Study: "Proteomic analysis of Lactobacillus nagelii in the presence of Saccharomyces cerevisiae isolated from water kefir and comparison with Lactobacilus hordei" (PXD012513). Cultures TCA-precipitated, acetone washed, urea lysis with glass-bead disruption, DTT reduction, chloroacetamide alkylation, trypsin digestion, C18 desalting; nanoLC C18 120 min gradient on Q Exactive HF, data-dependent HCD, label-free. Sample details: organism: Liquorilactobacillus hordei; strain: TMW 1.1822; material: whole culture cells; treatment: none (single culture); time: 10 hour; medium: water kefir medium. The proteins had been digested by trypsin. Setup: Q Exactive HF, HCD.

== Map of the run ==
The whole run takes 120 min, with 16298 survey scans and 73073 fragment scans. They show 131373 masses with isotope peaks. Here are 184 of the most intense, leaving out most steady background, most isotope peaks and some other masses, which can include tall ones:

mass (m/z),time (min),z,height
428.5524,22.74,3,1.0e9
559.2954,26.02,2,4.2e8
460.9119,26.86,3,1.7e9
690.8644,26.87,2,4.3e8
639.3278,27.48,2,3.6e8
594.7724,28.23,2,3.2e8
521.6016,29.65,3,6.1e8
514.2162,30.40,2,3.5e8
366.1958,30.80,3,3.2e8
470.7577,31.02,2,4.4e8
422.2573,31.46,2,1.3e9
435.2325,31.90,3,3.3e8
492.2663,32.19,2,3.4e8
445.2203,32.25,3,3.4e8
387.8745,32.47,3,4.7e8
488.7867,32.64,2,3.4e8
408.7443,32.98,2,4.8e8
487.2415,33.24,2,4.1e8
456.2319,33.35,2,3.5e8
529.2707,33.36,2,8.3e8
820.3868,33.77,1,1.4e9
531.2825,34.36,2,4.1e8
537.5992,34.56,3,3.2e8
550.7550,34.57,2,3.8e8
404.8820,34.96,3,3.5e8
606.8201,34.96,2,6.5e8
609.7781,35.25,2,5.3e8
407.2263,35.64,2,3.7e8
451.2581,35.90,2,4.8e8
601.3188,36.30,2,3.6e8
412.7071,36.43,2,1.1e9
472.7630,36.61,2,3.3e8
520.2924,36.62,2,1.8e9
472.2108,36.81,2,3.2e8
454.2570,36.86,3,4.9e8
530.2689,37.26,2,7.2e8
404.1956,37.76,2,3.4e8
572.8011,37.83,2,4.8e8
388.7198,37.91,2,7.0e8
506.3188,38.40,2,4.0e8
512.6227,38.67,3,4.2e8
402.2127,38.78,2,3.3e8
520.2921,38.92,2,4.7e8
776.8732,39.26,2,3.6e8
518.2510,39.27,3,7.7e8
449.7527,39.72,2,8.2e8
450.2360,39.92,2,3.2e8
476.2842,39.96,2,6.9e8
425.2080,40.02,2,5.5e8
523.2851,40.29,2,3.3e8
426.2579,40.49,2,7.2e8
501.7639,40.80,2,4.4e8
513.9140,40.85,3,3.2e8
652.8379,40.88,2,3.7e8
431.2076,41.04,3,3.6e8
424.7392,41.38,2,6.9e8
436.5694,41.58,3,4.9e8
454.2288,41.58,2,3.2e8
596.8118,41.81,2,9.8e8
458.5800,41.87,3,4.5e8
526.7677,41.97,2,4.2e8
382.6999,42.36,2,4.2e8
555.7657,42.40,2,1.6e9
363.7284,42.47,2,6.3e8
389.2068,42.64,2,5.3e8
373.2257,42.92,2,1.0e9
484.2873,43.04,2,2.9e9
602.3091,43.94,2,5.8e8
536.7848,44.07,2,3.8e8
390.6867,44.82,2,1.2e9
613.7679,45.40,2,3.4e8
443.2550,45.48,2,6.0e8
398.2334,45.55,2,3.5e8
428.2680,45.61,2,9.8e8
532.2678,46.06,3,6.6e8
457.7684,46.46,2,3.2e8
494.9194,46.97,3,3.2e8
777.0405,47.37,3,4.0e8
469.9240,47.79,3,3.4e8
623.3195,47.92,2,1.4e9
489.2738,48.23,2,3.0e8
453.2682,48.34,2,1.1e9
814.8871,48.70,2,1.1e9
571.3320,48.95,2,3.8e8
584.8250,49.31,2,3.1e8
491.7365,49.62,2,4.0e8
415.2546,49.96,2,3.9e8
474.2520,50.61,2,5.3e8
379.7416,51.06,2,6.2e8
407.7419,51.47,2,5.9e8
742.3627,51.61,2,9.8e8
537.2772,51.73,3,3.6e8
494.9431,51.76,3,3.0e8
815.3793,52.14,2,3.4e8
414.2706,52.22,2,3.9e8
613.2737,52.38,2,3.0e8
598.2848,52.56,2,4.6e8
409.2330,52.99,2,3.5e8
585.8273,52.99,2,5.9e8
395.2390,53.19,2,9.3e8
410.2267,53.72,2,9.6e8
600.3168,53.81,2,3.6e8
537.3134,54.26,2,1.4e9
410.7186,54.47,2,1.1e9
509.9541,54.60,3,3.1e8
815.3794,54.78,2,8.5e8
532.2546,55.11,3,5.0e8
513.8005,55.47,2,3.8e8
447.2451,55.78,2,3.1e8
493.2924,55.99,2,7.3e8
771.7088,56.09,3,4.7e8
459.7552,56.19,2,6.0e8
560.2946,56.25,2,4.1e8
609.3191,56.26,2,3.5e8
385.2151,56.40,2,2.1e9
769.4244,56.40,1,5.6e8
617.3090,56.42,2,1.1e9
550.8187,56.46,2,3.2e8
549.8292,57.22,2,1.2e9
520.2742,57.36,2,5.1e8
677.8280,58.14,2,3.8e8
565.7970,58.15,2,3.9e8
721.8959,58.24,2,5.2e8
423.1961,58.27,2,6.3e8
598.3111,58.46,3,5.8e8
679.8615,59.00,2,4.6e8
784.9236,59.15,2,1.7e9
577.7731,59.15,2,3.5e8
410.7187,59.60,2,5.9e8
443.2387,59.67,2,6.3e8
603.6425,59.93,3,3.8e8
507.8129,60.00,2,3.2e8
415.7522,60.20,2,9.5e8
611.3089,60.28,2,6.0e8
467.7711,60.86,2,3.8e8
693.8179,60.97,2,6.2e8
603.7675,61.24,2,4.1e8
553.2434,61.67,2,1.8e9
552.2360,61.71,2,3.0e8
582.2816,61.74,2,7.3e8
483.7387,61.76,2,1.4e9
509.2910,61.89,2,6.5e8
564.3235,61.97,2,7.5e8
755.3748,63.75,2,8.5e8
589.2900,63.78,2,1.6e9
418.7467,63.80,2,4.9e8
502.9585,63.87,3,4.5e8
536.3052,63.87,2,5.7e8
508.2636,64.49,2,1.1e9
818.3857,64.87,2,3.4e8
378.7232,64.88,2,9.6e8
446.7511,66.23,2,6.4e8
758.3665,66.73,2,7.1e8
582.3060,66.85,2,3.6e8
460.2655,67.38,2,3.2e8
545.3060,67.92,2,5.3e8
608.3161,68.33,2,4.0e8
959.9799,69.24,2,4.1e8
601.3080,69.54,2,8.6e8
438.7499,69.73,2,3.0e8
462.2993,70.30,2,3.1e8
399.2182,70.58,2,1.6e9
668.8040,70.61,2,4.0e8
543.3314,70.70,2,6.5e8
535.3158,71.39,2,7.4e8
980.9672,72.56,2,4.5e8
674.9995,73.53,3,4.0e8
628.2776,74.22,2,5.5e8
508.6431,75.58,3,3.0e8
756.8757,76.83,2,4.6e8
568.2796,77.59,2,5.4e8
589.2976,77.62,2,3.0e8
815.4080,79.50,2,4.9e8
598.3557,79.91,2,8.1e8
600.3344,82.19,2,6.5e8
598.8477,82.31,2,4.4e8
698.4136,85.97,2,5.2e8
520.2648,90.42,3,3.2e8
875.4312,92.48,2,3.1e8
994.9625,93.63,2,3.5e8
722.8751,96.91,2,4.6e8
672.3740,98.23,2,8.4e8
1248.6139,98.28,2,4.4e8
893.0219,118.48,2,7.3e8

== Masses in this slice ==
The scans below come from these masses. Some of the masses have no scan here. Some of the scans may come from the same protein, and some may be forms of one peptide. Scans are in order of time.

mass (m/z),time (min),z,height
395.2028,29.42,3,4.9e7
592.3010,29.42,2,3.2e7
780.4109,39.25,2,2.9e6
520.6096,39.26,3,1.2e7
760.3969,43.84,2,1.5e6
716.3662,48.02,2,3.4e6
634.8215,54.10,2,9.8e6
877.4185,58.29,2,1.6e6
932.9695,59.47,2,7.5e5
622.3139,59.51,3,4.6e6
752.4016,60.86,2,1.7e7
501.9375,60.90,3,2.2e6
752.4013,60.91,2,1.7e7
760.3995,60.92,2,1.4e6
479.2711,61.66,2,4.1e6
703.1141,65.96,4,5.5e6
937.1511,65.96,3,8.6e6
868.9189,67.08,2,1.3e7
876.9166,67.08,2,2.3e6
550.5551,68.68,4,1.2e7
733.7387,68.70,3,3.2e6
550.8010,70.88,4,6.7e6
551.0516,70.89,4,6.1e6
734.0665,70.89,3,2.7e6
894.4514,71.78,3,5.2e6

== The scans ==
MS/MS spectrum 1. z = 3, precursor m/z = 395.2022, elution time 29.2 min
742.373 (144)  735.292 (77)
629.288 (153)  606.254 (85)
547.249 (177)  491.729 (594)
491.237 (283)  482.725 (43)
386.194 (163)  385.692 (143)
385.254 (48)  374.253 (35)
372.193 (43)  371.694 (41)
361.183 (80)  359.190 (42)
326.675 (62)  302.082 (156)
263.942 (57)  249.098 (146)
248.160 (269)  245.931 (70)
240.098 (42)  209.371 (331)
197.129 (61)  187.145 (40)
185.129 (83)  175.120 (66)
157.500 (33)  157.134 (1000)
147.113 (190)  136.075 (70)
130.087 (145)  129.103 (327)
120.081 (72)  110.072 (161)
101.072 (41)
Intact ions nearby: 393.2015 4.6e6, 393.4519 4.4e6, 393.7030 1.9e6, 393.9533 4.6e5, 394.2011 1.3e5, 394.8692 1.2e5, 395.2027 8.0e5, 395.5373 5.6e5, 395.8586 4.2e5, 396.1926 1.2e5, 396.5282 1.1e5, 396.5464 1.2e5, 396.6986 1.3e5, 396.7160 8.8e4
Peak labels:
157.134  a2
491.729  y8-NH3 2+
129.103  y1-H2O
491.237  y8-H2O 2+
248.160  y2
147.113  y1
110.072  immonium H
629.288  y5
130.087  y1-NH3
742.373  y6
185.129  b2
359.190  y3-H2O
101.072  immonium Q
371.694  y6 2+
ID: AIQELHDETK (confidence 98%)

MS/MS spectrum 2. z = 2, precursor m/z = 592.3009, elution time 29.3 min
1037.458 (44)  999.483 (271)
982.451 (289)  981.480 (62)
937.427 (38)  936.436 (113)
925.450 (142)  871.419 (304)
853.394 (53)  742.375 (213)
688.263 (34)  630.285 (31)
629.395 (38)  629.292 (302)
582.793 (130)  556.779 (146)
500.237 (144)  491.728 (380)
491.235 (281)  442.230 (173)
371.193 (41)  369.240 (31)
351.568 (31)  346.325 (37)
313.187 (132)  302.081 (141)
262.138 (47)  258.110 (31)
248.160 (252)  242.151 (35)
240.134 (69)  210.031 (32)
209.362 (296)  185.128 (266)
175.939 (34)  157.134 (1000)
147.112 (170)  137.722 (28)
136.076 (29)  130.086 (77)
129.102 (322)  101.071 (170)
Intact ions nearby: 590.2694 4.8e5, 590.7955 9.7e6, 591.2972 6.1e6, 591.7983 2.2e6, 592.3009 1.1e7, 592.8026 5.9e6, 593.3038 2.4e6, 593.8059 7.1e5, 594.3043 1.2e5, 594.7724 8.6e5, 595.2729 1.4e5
The same neutral mass as scan 1, in a different charge state and at about the same time. The peaks in common include scan 1's b2, y1, y2, y5 and y6.
Peak labels:
157.134  a2
491.728  y8-NH3 2+
129.102  y1-H2O
871.419  y7
629.292  y5
982.451  y8-NH3
491.235  y8-H2O 2+
999.483  y8
185.128  b2
248.160  y2
742.375  y6
442.230  b4
101.071  immonium Q
147.112  y1
556.779  y9 2+
500.237  y8 2+
313.187  b3
936.436  b8
130.086  y1-NH3
981.480  y8-H2O
853.394  y7-H2O
371.193  int. IQE
242.151  int. IQ
258.110  int. QE
ID: AIQELHDETK (confidence 99%)

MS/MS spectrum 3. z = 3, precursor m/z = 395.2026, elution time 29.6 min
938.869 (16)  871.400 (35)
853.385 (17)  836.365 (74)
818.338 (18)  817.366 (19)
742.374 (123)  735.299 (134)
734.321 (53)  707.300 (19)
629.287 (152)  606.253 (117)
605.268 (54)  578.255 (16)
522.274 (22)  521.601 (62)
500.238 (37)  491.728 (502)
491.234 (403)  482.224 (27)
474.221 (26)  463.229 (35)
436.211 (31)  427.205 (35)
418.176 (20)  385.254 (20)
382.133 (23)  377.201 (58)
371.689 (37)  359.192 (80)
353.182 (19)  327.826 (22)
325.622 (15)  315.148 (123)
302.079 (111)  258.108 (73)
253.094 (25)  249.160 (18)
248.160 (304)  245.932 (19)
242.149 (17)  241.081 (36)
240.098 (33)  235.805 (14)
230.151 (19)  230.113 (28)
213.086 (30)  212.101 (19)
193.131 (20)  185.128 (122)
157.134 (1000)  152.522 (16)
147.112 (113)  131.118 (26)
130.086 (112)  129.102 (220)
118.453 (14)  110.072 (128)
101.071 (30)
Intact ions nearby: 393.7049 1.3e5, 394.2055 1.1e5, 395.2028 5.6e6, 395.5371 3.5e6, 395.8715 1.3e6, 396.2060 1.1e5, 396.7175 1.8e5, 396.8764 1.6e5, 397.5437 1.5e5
Same precursor as scan 1 and at about the same time. Recurring here: that scan's b2, y1, y2, y5, y6 and y6 2+.
Peak labels:
157.134  a2
491.728  y8-NH3 2+
491.234  y8-H2O 2+
248.160  y2
129.102  y1-H2O
629.287  y5
110.072  immonium H
315.148  y5 2+
742.374  y6
185.128  b2
147.112  y1
130.086  y1-NH3
359.192  y3-H2O
258.108  int. QE
377.201  y3
371.689  y6 2+
500.238  y8 2+
427.205  y7-H2O 2+
240.098  int. QE-H2O
436.211  y7 2+
101.071  immonium Q
230.113  int. QE-CO
474.221  y4-H2O
253.094  int. HD
382.133  int. HDE
230.151  y2-H2O
242.149  int. IQ
ID: AIQELHDETK (confidence 99%)

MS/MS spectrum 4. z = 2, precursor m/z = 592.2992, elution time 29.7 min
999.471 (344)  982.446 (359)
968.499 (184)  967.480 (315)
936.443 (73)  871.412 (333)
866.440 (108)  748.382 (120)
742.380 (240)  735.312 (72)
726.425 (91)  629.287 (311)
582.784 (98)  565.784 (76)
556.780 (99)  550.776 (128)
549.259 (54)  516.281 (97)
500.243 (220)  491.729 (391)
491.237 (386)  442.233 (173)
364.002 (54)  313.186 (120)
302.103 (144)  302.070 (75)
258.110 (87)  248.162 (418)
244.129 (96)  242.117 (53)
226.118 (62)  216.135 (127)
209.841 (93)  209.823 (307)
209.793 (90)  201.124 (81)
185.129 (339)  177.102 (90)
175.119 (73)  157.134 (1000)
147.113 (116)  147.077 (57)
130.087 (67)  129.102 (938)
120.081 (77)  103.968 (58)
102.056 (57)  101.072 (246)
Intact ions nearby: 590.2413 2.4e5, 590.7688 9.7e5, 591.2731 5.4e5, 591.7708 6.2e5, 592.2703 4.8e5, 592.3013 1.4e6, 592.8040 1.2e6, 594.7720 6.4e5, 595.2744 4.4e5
The same neutral mass as scan 1, in a different charge state and at about the same time. The peaks in common include scan 1's b2, y1, y2, y5 and y6.
Peak labels:
157.134  a2
129.102  y1-H2O
248.162  y2
491.729  y8-NH3 2+
491.237  y8-H2O 2+
982.446  y8-NH3
999.471  y8
185.129  b2
871.412  y7
629.287  y5
101.072  immonium Q
742.380  y6
500.243  y8 2+
442.233  b4
313.186  b3
147.113  y1
556.780  y9 2+
258.110  int. QE
936.443  b8
130.087  y1-NH3
102.056  immonium E
ID: AIQELHDETK (confidence 99%)

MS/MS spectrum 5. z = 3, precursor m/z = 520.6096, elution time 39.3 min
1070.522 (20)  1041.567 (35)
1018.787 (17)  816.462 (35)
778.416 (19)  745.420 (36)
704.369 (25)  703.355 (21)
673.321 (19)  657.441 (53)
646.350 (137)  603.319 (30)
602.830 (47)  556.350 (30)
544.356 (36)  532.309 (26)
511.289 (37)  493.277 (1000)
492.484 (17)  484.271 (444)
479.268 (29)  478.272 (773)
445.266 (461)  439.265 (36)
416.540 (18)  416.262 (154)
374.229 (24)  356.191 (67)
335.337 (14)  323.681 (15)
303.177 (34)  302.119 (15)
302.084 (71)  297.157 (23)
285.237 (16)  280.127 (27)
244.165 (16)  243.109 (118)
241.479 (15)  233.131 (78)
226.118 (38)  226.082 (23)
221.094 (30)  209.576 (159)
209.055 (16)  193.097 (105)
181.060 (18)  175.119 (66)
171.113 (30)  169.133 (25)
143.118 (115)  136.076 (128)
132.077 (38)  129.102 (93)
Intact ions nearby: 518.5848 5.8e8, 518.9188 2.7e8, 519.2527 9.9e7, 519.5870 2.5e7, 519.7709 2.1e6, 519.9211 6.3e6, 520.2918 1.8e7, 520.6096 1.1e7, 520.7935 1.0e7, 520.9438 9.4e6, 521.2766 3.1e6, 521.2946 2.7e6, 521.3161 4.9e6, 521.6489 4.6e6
Peak labels:
646.350  y6
136.076  immonium Y
243.109  b2
129.102  y1-H2O
356.191  b3
602.830  y11 2+
745.420  y7
1041.567  y10
816.462  y8
532.309  y5
226.082  b2-NH3
323.681  y6 2+
ID: NQIYPQAVNAEGKK (confidence 90%)

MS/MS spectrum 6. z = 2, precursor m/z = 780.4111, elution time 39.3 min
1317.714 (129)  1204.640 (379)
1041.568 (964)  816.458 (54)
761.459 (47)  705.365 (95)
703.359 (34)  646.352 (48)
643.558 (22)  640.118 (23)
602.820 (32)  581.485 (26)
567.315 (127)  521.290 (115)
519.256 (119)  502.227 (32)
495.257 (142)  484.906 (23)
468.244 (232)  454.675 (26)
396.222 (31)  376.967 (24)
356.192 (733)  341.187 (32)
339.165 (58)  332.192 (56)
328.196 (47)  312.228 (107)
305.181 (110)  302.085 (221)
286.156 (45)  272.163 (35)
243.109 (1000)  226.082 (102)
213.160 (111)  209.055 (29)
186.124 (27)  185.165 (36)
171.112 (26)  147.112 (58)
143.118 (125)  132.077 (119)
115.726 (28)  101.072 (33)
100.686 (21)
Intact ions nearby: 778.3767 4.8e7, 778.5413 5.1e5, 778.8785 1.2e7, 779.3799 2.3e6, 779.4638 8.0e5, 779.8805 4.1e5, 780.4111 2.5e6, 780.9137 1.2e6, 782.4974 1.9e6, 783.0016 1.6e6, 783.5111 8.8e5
The same neutral mass as scan 5, at another charge and at about the same time. Recurring here: that scan's b2, b3, y6, y8, y10 and y11 2+.
Peak labels:
243.109  b2
1041.568  y10
356.192  b3
1204.640  y11
1317.714  y12
143.118  int. AV-CO
519.256  b4
521.290  y10 2+
226.082  b2-NH3
147.112  y1
339.165  b3-NH3
816.458  y8
646.352  y6
328.196  a3
101.072  immonium Q
502.227  b4-NH3
602.820  y11 2+
396.222  int. PQAV
186.124  int. GK
171.112  int. AV
ID: NQIYPQAVNAEGKK (confidence 90%)

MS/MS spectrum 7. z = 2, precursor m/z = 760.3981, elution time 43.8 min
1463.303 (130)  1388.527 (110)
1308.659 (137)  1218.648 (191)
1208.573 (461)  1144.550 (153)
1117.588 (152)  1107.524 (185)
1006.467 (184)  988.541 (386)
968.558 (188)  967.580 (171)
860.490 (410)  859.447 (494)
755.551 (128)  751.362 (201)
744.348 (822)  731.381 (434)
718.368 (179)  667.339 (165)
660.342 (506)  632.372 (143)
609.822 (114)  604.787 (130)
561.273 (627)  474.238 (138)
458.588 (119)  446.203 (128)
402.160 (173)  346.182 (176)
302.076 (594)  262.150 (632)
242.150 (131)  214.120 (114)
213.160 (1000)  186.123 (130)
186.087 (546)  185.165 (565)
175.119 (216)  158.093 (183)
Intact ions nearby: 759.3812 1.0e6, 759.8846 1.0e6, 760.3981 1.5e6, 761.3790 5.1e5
Peak labels:
213.160  b2
561.273  y6
185.165  a2
186.087  int. GAG
660.342  y7
859.447  y9
1208.573  y12
731.381  y8
175.119  y1
1107.524  y11
1006.467  y10
158.093  y1-NH3
346.182  y3
474.238  y5
604.787  y12 2+
446.203  int. M[Oxidation]QAV
ID: VIVTTM[Oxidation]QAVSGAGNR (confidence 99%)

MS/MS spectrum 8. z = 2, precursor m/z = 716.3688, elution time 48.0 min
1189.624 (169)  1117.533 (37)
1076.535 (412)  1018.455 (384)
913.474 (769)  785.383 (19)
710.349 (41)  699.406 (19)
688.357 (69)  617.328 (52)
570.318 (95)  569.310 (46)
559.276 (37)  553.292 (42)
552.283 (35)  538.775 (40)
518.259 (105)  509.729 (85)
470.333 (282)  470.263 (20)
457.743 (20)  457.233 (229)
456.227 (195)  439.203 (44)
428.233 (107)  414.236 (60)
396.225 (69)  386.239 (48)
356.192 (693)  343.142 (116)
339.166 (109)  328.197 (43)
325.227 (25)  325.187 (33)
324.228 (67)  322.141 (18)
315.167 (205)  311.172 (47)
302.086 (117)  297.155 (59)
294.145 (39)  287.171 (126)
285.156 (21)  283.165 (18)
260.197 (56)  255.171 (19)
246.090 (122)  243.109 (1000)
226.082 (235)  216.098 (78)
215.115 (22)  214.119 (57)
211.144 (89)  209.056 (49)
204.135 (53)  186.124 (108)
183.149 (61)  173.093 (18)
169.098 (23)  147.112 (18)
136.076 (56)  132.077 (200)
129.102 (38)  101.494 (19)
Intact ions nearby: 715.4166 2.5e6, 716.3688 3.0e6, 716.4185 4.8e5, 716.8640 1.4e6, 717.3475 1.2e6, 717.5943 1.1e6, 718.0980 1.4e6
Against scan 5, the neutral mass is about 128.08 Da lighter. The peaks in common include scan 5's b2 and b3. Shifted by that mass, divided by the ion's charge: that scan's y6 to 518.259 (y5 here), y7 to 617.328 (y6 here), y10 to 913.474 (y9 here), y11 2+ to 538.775 (y10 2+ here).
Peak labels:
243.109  b2
913.474  y9
356.192  b3
1076.535  y10
226.082  b2-NH3
457.233  y9 2+
315.167  y3-H2O
1189.624  y11
339.166  b3-NH3
186.124  y2-H2O
518.259  y5
688.357  y7
396.225  int. PQAV
297.155  int. PQA
214.119  int. VN
136.076  immonium Y
204.135  y2
617.328  y6
328.197  a3
538.775  y10 2+
129.102  y1-H2O
215.115  a2
285.156  int. AVN
147.112  y1
ID: NQIYPQAVNAEGK (confidence 90%)

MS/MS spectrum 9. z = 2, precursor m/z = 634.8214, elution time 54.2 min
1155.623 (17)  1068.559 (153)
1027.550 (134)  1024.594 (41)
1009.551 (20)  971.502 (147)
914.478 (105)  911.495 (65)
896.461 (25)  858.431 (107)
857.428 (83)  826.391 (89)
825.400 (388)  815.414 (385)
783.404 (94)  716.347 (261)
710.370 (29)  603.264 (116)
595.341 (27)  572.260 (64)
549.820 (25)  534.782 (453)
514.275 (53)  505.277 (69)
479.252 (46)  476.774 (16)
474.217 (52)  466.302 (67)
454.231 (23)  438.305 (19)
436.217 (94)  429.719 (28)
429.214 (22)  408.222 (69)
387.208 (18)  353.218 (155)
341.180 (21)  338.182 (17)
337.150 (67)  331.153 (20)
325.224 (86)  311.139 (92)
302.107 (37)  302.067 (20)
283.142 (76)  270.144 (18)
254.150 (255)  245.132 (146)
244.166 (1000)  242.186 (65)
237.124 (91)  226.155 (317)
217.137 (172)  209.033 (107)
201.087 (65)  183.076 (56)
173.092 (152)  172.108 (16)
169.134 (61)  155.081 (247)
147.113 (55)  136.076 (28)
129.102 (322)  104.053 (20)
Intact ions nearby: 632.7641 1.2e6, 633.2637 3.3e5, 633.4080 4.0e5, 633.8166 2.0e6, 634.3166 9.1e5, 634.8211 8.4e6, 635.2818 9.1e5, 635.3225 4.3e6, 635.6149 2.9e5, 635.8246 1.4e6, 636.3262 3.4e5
Peak labels:
244.166  y2
534.782  y10 2+
815.414  y7
129.102  y1-H2O
226.155  y2-H2O
716.347  y6
254.150  int. PGV
155.081  int. PG
353.218  int. PGVV
1068.559  y10
173.092  a2
971.502  y9
603.264  y5
914.478  y8
436.217  b5-H2O
337.150  b4-H2O
466.302  int. PGVVL
201.087  b2
183.076  b2-H2O
147.113  y1
474.217  y4
595.341  int. PGVVLE
896.461  y8-H2O
454.231  b5
341.180  y3-H2O
270.144  a3
ID: EAPGVVLEDDPK (confidence 99%)

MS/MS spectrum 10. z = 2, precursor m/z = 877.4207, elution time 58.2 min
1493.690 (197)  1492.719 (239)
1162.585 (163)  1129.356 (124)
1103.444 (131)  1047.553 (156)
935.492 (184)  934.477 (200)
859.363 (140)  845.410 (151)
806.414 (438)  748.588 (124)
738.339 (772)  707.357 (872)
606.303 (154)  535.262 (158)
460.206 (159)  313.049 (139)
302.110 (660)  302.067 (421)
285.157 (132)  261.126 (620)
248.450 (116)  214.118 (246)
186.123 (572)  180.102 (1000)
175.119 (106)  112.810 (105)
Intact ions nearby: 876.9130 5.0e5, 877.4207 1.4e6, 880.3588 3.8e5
Peak labels:
707.357  y6
738.339  y13-NH3 2+
261.126  b2
806.414  y7
1492.719  y13
934.477  y8
1162.585  y10
535.262  y4
1047.553  y9
606.303  y5
175.119  y1
ID: IM[Oxidation]SDQDLQVTATC[Carbamidomethyl]VR picked at isotope +1 (confidence 99%)

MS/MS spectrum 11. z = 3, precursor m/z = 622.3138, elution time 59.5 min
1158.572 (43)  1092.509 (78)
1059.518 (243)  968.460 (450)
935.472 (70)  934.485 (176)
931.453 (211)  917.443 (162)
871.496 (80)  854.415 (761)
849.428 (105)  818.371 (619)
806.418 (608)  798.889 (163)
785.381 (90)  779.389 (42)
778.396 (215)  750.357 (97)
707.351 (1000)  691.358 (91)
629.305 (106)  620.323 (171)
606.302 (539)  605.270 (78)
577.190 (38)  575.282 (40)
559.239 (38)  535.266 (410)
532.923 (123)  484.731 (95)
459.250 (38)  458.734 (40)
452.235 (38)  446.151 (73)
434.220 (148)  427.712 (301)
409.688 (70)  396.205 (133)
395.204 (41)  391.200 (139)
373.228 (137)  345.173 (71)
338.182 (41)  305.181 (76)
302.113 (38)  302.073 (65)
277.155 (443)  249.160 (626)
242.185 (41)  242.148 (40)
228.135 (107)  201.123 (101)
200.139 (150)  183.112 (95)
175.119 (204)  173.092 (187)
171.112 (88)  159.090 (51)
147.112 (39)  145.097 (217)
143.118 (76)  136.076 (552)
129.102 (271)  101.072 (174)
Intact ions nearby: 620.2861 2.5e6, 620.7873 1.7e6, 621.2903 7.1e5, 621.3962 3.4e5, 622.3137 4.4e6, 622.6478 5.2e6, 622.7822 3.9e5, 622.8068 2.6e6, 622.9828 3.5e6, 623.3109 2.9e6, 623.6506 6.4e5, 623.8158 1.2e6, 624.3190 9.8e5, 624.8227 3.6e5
Peak labels:
707.351  y6
818.371  b7
806.418  y7
606.302  y5
535.266  y4
1059.518  b9
145.097  int. TA-CO
931.453  b8
175.119  y1
173.092  int. TA
934.485  y8
101.072  immonium Q
917.443  y8-NH3
200.139  int. QV-CO
434.220  y3
373.228  b3
228.135  int. QV
201.123  int. VT
183.112  int. VT-H2O
446.151  int. SDQD
345.173  y6-H2O 2+
409.688  b7 2+
1158.572  b10
395.204  y7-NH3 2+
242.185  b2
242.148  int. LQ
575.282  b5
458.734  y8-H2O 2+
ID: KIMSDQDLQVTATC[Carbamidomethyl]VR (confidence 99%)

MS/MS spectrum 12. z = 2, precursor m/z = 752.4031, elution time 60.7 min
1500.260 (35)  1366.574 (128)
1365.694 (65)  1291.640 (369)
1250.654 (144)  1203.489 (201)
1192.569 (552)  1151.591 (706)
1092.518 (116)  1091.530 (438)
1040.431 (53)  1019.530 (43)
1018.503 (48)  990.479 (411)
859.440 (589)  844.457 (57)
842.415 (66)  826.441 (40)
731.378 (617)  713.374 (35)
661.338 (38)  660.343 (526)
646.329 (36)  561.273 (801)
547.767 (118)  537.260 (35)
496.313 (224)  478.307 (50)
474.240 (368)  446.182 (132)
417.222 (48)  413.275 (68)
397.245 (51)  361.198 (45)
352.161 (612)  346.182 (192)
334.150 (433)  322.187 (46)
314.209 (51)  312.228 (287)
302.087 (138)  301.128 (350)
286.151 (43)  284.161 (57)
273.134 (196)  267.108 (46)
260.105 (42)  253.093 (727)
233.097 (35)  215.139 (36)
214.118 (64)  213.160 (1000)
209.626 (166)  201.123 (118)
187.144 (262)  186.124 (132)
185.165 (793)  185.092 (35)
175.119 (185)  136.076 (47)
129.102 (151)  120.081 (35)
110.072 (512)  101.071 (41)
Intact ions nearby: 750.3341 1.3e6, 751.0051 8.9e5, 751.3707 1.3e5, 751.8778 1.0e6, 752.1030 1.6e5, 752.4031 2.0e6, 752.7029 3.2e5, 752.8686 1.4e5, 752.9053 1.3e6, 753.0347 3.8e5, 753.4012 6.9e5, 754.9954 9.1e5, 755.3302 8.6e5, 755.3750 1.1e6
Compared with scan 7, this peptide measures about 15.99 Da lighter. Shared peaks include scan 7's b2, y1, y3, y5, y6, y7, y8 and y9. Shifted by that mass: scan 7's y10 to 990.479, y11 to 1091.530, y12 to 1192.569.
Peak labels:
213.160  b2
561.273  y6
185.165  a2
731.378  y8
859.440  y9
1192.569  y12
660.343  y7
1091.530  y11
990.479  y10
1291.640  y13
474.240  y5
312.228  b3
496.313  b5-H2O
346.182  y3
175.119  y1
201.123  int. VT
413.275  b4
842.415  y9-NH3
844.457  b8
314.209  int. IVT
417.222  y4
260.105  int. MQ
101.071  immonium Q
826.441  b8-H2O
646.329  y13 2+
233.097  int. TM
713.374  y8-H2O
537.260  y11-H2O 2+
ID: VIVTTMQAVSGAGNR (confidence 99%)

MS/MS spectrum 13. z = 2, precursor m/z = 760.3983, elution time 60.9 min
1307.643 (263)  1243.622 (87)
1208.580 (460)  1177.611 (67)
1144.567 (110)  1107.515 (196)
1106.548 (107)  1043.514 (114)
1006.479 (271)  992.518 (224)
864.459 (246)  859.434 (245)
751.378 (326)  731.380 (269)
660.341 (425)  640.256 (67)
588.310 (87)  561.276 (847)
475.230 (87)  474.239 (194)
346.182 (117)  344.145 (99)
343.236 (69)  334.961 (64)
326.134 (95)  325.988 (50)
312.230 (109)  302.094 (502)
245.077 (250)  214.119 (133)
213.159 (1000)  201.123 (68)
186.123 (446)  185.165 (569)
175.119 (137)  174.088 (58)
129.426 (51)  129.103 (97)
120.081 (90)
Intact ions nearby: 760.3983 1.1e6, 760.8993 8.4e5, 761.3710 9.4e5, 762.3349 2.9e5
The same precursor as scan 7, but 17 min later. Recurring here: scan 7's y5, y6, y7, y8, y9, y10, y11 and y12.
Peak labels:
213.159  b2
561.276  y6
185.165  a2
1208.580  y12
660.341  y7
1006.479  y10
731.380  y8
1307.643  y13
859.434  y9
1107.515  y11
474.239  y5
175.119  y1
346.182  y3
1144.567  y12-CH4SO
312.230  b3
201.123  int. VT
ID: VIVTTM[Oxidation]QAVSGAGNR (confidence 99%)
Probable co-eluting peptide: EDVANGAIYINGER [z=2] - b2 245.077, b3 344.145, y5 588.310, y6 751.378, y7 864.459, y9 992.518

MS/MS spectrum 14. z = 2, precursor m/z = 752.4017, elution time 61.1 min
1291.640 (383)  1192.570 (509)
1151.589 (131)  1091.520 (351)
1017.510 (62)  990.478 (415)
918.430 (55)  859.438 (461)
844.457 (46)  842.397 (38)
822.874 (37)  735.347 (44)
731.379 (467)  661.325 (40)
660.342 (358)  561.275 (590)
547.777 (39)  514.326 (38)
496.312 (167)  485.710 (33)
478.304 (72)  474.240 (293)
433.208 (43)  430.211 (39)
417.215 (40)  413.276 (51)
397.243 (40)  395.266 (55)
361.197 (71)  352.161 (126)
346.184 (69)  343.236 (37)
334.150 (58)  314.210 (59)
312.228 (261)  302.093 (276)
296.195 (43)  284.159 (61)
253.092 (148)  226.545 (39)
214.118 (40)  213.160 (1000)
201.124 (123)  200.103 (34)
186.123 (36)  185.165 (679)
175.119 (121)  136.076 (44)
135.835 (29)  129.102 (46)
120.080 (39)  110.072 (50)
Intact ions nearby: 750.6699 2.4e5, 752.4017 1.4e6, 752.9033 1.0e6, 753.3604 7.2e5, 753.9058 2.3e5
Same precursor as scan 12 and at about the same time. Shared peaks include that scan's y6, y7, y8, y9, y10, y11, y12 and y13.
Peak labels:
213.160  b2
185.165  a2
561.275  y6
1192.570  y12
731.379  y8
859.438  y9
990.478  y10
1291.640  y13
660.342  y7
1091.520  y11
474.240  y5
312.228  b3
496.312  b5-H2O
201.124  int. VT
175.119  y1
346.184  y3
314.210  int. IVT
395.266  b4-H2O
413.276  b4
844.457  b8
433.208  int. VTTM
296.195  int. IVT-H2O
417.215  y4
430.211  int. MQAV
514.326  b5
200.103  int. QA
ID: VIVTTMQAVSGAGNR (confidence 99%)

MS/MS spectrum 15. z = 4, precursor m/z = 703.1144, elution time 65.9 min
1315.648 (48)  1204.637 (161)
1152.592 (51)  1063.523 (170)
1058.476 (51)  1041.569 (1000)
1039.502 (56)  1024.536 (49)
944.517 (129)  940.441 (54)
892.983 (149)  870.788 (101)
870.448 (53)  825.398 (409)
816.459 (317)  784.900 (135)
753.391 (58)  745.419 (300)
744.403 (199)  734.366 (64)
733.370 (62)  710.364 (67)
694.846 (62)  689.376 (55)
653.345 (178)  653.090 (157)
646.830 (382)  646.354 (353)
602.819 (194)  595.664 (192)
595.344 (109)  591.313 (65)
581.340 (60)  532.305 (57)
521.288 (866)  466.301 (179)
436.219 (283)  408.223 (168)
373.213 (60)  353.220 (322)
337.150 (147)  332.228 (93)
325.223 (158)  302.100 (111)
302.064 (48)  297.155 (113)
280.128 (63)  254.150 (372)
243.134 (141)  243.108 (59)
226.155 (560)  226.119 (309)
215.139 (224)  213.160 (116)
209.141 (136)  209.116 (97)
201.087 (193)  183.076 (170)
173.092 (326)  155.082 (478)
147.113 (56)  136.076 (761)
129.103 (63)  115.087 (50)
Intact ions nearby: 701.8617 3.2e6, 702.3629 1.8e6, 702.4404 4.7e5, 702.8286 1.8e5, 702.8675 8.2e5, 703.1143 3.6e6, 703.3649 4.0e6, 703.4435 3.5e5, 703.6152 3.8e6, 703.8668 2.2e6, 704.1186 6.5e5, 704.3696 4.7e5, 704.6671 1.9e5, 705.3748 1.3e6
Against scan 6, this peptide measures about 1249.62 Da heavier. The peaks in common include scan 6's y1, y6, y8, y10, y10 2+, y11 and y11 2+.
Peak labels:
1041.569  y10
521.288  y10 2+
136.076  immonium Y
226.155  int. PK
155.082  int. PG
254.150  int. PGV
646.354  y6
173.092  a2
353.220  int. PGVV
816.459  y8
226.119  int. PQ
745.419  y7
436.219  b5-H2O
215.139  int. LE-CO
744.403  int. PKNQIY
602.819  y11 2+
201.087  b2
595.664  y16 3+
466.301  int. PGVVL
653.345  y24 4+ iso1
1063.523  y19-H2O 2+
183.076  b2-H2O
1204.637  y11
653.090  y24 4+
892.983  y16 2+
337.150  b4-H2O
243.134  int. LE
944.517  y9
213.160  int. VL
297.155  int. PQA
595.344  int. PGVVLE
870.788  y24 3+ iso1
332.228  y3
129.103  y1-H2O
280.128  b3-H2O
373.213  y7 2+
581.340  int. PKNQI
243.108  int. NQ
532.305  y5
147.113  y1
870.448  y24 3+
1024.536  y10-NH3
ID: EAPGVVLEDDPKNQIYPQAVNAEGKK (confidence 90%)

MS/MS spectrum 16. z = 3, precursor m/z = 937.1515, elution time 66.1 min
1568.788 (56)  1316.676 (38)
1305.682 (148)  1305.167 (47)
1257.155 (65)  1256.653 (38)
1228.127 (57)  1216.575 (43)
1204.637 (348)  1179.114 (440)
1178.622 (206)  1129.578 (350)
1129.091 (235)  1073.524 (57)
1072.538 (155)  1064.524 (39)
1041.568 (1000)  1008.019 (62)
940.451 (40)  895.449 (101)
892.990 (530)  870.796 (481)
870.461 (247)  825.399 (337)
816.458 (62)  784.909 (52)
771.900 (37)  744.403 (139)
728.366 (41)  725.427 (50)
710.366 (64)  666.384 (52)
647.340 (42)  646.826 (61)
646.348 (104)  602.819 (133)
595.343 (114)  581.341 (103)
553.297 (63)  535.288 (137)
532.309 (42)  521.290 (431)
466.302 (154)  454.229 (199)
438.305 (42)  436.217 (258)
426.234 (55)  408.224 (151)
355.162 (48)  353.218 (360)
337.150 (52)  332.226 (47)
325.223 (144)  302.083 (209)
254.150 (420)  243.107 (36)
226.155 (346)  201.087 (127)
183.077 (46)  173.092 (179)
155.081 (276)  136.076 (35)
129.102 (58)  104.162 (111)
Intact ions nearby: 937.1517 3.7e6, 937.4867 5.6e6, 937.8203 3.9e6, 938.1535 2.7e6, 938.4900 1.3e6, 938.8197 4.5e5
The same neutral mass as scan 15, in a different charge state and at about the same time. Shared peaks include that scan's y6, y8, y10, y10 2+, y11, y11 2+, y16 2+ and y24 3+.
Peak labels:
1041.568  y10
892.990  y16 2+
870.796  y24 3+ iso1
1179.114  y21 2+ iso1
521.290  y10 2+
254.150  int. PGV
353.218  int. PGVV
1204.637  y11
226.155  int. PK
155.081  int. PG
436.217  b5-H2O
870.461  y24 3+
1129.091  y20 2+
1178.622  y21 2+
454.229  b5
173.092  a2
1072.538  y19 2+
466.302  int. PGVVL
744.403  int. PKNQIY
535.288  b6-H2O
602.819  y11 2+
201.087  b2
595.343  int. PGVVLE
646.348  y6
581.341  int. PKNQI
1257.155  y23 2+ iso1
553.297  b6
816.458  y8
1008.019  y18 2+
129.102  y1-H2O
1228.127  y22 2+
426.234  a5
337.150  b4-H2O
666.384  b7
355.162  b4
1305.167  y24 2+
332.226  y3
183.077  b2-H2O
532.309  y5
1256.653  y23 2+
771.900  y14-NH3 2+
243.107  int. NQ
136.076  immonium Y
ID: EAPGVVLEDDPKNQIYPQAVNAEGKK (confidence 99%)

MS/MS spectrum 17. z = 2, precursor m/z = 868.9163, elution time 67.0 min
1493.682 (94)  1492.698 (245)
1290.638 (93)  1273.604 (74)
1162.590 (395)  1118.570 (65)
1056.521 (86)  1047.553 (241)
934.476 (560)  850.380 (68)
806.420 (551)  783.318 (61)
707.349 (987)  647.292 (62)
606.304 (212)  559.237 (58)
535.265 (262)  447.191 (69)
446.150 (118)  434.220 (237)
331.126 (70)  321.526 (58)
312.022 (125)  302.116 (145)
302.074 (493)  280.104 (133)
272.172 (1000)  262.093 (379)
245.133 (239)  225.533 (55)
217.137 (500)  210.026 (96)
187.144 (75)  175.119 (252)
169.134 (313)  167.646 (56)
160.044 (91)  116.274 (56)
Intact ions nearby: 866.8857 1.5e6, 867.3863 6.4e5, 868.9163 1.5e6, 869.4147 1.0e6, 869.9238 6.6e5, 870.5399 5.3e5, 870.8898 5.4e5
Relative to scan 11, this peptide measures about 128.10 Da lighter. Shared peaks include that scan's y1, y3, y4, y5, y6, y7 and y8. Shifted by that mass: that scan's b3 to 245.133 (b2 here), b5 to 447.191 (b4 here).
Peak labels:
707.349  y6
934.476  y8
806.420  y7
217.137  a2
1162.590  y10
535.265  y4
175.119  y1
1492.698  y13
1047.553  y9
245.133  b2
434.220  y3
606.304  y5
446.150  int. SDQD
1290.638  y11
331.126  int. SDQ
447.191  b4
ID: IMSDQDLQVTATC[Carbamidomethyl]VR (confidence 99%)

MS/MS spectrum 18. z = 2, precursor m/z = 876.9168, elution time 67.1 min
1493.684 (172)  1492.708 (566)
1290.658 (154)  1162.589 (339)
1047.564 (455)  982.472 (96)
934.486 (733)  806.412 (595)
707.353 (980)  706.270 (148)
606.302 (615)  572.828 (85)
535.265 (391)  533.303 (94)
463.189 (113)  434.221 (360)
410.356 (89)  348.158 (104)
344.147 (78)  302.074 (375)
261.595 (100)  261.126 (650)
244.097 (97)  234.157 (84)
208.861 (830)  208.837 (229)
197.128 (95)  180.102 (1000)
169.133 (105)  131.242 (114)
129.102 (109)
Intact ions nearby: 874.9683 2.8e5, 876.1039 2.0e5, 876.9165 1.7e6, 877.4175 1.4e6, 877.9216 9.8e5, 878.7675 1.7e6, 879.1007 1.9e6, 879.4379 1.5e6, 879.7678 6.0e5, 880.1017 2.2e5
Against scan 17, this peptide measures about 16.00 Da heavier. Shared peaks include scan 17's y5, y6, y7, y8, y9, y10, y11 and y13. Shifted by that mass: scan 17's b2 to 261.126, b4 to 463.189.
Peak labels:
707.353  y6
934.486  y8
261.126  b2
606.302  y5
806.412  y7
1492.708  y13
1047.564  y9
535.265  y4
434.221  y3
1162.589  y10
1290.658  y11
706.270  b6
463.189  b4
348.158  b3
197.128  b2-CH4SO
ID: IM[Oxidation]SDQDLQVTATC[Carbamidomethyl]VR (confidence 99%)

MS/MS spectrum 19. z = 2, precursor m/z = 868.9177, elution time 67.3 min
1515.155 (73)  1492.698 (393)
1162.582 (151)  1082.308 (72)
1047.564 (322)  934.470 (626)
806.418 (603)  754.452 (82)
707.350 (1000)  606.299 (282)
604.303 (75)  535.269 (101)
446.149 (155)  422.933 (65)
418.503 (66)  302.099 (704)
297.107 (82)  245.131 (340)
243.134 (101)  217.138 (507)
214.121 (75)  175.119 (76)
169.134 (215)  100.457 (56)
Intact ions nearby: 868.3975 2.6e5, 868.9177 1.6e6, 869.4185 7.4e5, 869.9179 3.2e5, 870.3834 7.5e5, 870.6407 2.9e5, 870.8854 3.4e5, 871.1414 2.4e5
Same precursor as scan 17 and at about the same time. The peaks in common include that scan's y4, y5, y6, y7, y8, y9, y10 and y13.
Peak labels:
707.350  y6
934.470  y8
806.418  y7
217.138  a2
1492.698  y13
245.131  b2
1047.564  y9
606.299  y5
446.149  int. SDQD
1162.582  y10
535.269  y4
175.119  y1
ID: IMSDQDLQVTATC[Carbamidomethyl]VR (confidence 99%)

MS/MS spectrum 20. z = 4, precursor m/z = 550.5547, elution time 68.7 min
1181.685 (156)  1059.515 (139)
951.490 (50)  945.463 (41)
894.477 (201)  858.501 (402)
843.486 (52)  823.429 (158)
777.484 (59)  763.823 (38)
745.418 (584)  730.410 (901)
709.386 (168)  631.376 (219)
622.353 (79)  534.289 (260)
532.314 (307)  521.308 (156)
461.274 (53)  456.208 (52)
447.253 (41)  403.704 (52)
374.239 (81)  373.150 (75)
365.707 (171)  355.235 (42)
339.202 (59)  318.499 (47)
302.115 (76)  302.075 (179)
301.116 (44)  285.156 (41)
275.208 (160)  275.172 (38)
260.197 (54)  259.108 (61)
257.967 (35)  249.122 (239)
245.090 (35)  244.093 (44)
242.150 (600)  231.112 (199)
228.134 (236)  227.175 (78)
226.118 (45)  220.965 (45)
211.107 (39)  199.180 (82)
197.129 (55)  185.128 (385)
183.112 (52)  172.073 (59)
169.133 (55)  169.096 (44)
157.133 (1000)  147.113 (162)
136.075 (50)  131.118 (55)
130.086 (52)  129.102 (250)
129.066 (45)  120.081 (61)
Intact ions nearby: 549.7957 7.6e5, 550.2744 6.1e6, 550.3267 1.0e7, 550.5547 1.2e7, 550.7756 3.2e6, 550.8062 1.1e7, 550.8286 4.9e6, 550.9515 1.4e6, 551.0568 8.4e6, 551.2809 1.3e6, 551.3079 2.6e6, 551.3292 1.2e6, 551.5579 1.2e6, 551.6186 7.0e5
Peak labels:
157.133  a2
730.410  y7
185.128  b2
534.289  y5
129.102  y1-H2O
894.477  y16 2+
365.707  y7 2+
147.113  y1
275.208  y2
1181.685  y11
339.202  int. PQI
456.208  int. PVSGD
130.086  y1-NH3
843.486  y8
951.490  y17 2+
136.075  immonium Y
355.235  int. QIL
447.253  y4
285.156  int. LNG
ID: AILNGEEYKPQILPVSGDKK (confidence 99%)
Probable co-eluting peptide: EFNSTFNLK [z=2] - y2 260.197, y3 374.239, y4 521.308, y5 622.353, y6 709.386, y7 823.429

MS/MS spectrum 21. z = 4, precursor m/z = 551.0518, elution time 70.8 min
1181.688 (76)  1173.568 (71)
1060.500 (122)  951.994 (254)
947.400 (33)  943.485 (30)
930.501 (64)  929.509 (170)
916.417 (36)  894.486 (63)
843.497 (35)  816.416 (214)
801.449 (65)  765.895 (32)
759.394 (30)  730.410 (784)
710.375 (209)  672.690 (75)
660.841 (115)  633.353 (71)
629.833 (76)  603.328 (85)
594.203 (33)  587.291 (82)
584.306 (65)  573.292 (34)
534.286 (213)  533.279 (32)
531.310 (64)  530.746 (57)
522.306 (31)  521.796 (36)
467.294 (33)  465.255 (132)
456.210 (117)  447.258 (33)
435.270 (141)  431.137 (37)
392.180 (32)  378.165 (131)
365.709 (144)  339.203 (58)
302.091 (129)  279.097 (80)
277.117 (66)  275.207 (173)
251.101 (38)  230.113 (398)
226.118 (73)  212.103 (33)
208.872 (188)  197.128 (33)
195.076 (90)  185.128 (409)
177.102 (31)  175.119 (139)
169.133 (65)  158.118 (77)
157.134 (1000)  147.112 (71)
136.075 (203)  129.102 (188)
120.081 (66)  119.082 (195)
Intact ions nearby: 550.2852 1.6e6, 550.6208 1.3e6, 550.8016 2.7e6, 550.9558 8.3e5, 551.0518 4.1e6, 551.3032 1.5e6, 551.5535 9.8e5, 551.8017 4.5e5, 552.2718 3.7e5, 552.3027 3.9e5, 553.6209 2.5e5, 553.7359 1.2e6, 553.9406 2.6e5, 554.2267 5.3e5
Peak labels:
157.134  a2
730.410  y7
185.128  b2
951.994  y17 2+
534.286  y5
710.375  y19 3+
136.075  immonium Y
129.102  y1-H2O
275.207  y2
365.709  y7 2+
456.210  int. PVSGD
1181.688  y11
672.690  y18 3+
226.118  int. PQ
147.112  y1
633.353  y6
584.306  int. PVSGDK
801.449  y14 2+
169.133  int. PV-CO
894.486  y16 2+
339.203  int. PQI
843.497  y8
467.294  int. KPQI
447.258  y4
197.128  int. PV
943.485  y17-NH3 2+
ID: AILN[Deamidated]GEEYKPQILPVSGDKK picked at isotope +1 (confidence 90%)

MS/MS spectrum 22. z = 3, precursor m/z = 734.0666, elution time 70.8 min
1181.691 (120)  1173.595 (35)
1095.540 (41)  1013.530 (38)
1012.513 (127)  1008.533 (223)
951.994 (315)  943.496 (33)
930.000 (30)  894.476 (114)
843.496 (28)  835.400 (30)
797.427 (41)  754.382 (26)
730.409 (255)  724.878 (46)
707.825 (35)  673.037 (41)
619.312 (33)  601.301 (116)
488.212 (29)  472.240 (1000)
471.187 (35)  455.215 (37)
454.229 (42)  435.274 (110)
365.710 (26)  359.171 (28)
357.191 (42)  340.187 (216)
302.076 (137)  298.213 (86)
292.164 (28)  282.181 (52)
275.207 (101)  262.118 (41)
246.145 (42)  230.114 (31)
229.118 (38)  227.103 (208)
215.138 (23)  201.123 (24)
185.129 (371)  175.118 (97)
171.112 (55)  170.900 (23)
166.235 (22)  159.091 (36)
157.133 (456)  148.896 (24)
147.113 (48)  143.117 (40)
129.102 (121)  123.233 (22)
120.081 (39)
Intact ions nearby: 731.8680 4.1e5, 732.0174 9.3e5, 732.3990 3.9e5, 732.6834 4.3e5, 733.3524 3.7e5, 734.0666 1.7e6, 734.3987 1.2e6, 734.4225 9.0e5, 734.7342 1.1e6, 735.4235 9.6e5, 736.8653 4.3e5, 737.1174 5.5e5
Relative to scan 20, this peptide measures about 0.99 Da heavier. Shared peaks include scan 20's b2, y1, y2, y7, y7 2+, y8, y11 and y16 2+. Moved by the same mass, divided by the ion's charge: that scan's y17 2+ to 951.994.
Peak labels:
157.133  a2
185.129  b2
951.994  y17 2+
730.409  y7
1008.533  y18 2+
129.102  y1-H2O
1181.691  y11
894.476  y16 2+
275.207  y2
298.213  b3
147.113  y1
357.191  y7-NH3 2+
229.118  int. LN[Deamidated]
292.164  int. YK
843.496  y8
365.710  y7 2+
201.123  int. LN[Deamidated]-CO
ID: AILN[Deamidated]GEEYKPQILPVSGDKK (confidence 90%)

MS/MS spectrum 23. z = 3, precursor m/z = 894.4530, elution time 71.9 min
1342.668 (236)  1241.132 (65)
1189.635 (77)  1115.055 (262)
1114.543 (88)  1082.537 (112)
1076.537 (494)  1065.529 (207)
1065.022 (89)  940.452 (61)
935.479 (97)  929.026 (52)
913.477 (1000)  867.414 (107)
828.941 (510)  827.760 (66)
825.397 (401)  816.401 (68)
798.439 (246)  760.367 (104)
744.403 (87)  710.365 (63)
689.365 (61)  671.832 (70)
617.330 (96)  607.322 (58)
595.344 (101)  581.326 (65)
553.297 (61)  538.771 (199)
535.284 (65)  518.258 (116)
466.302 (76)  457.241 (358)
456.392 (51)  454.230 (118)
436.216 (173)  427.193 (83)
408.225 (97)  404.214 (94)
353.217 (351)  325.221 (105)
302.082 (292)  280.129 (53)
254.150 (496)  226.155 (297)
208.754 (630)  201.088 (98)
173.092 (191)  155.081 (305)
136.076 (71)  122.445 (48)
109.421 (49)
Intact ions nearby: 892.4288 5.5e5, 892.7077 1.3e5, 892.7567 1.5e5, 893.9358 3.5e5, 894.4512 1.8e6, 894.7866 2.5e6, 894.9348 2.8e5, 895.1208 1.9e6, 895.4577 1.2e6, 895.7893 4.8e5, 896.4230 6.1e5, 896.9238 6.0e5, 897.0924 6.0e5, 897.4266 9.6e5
Against scan 15, the neutral mass is about 128.09 Da lighter. The peaks in common include that scan's b2. Shifted by that mass, divided by the ion's charge: scan 15's y5 to 404.214 (y4 here), y6 to 518.258 (y5 here), y7 to 617.330 (y6 here), y10 to 913.477 (y9 here), y10 2+ to 457.241 (y9 2+ here).
Peak labels:
913.477  y9
828.941  y15 2+
254.150  int. PGV
1076.537  y10
457.241  y9 2+
353.217  int. PGVV
155.081  int. PG
226.155  int. PK
1065.529  y19 2+ iso1
538.771  y10 2+
173.092  a2
436.216  b5-H2O
454.230  b5
518.258  y5
1082.537  b20 2+
595.344  int. PGVVLE
201.088  b2
617.330  y6
404.214  y4
1065.022  y19 2+
744.403  int. PKNQIY
1189.635  y11
466.302  int. PGVVL
136.076  immonium Y
827.760  y23 3+
1241.132  y23 2+
535.284  b6-H2O
553.297  b6
280.129  b3-H2O
ID: EAPGVVLEDDPKNQIYPQAVNAEGK (confidence 90%)

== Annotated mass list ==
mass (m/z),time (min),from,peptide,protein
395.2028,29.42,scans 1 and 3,AIQELHDETK,asd
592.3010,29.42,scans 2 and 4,AIQELHDETK,asd
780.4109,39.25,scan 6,NQIYPQAVNAEGKK,asd
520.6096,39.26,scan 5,NQIYPQAVNAEGKK,asd
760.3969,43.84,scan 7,VIVTTM[Oxidation]QAVSGAGNR,asd
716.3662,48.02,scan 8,NQIYPQAVNAEGK,asd
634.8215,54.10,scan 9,EAPGVVLEDDPK,asd
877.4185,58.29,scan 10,IM[Oxidation]SDQDLQVTATC[Carbamidomethyl]VR picked at isotope +1,asd
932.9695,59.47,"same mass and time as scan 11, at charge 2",KIMSDQDLQVTATC[Carbamidomethyl]VR,asd
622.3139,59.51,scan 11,KIMSDQDLQVTATC[Carbamidomethyl]VR,asd
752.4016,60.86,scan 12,VIVTTMQAVSGAGNR,asd
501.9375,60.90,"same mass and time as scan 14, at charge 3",VIVTTMQAVSGAGNR,asd
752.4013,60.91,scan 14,VIVTTMQAVSGAGNR,asd
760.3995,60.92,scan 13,VIVTTM[Oxidation]QAVSGAGNR,asd
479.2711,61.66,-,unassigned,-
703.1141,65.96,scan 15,EAPGVVLEDDPKNQIYPQAVNAEGKK,asd
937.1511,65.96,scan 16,EAPGVVLEDDPKNQIYPQAVNAEGKK,asd
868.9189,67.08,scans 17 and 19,IMSDQDLQVTATC[Carbamidomethyl]VR,asd
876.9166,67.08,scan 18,IM[Oxidation]SDQDLQVTATC[Carbamidomethyl]VR,asd
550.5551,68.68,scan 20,AILNGEEYKPQILPVSGDKK,asd
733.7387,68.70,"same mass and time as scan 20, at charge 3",AILNGEEYKPQILPVSGDKK,asd
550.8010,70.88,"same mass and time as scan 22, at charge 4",AILN[Deamidated]GEEYKPQILPVSGDKK,asd
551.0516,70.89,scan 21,AILN[Deamidated]GEEYKPQILPVSGDKK picked at isotope +1,asd
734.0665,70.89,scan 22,AILN[Deamidated]GEEYKPQILPVSGDKK,asd
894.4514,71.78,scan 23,EAPGVVLEDDPKNQIYPQAVNAEGK,asd

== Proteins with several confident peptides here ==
- Scans 1, 2, 3, 4, 5, 6, 7, 8, 9, 10, 11, 12, 13, 14, 15, 16, 17, 18, 19, 20, 21, 22 and 23: 10 peptides of Aspartate-semialdehyde dehydrogenase (asd, A0A3S6QPN3, Liquorilactobacillus hordei). These scans cover residues 150-194, 227-242 and 273-298 of its 349 residues.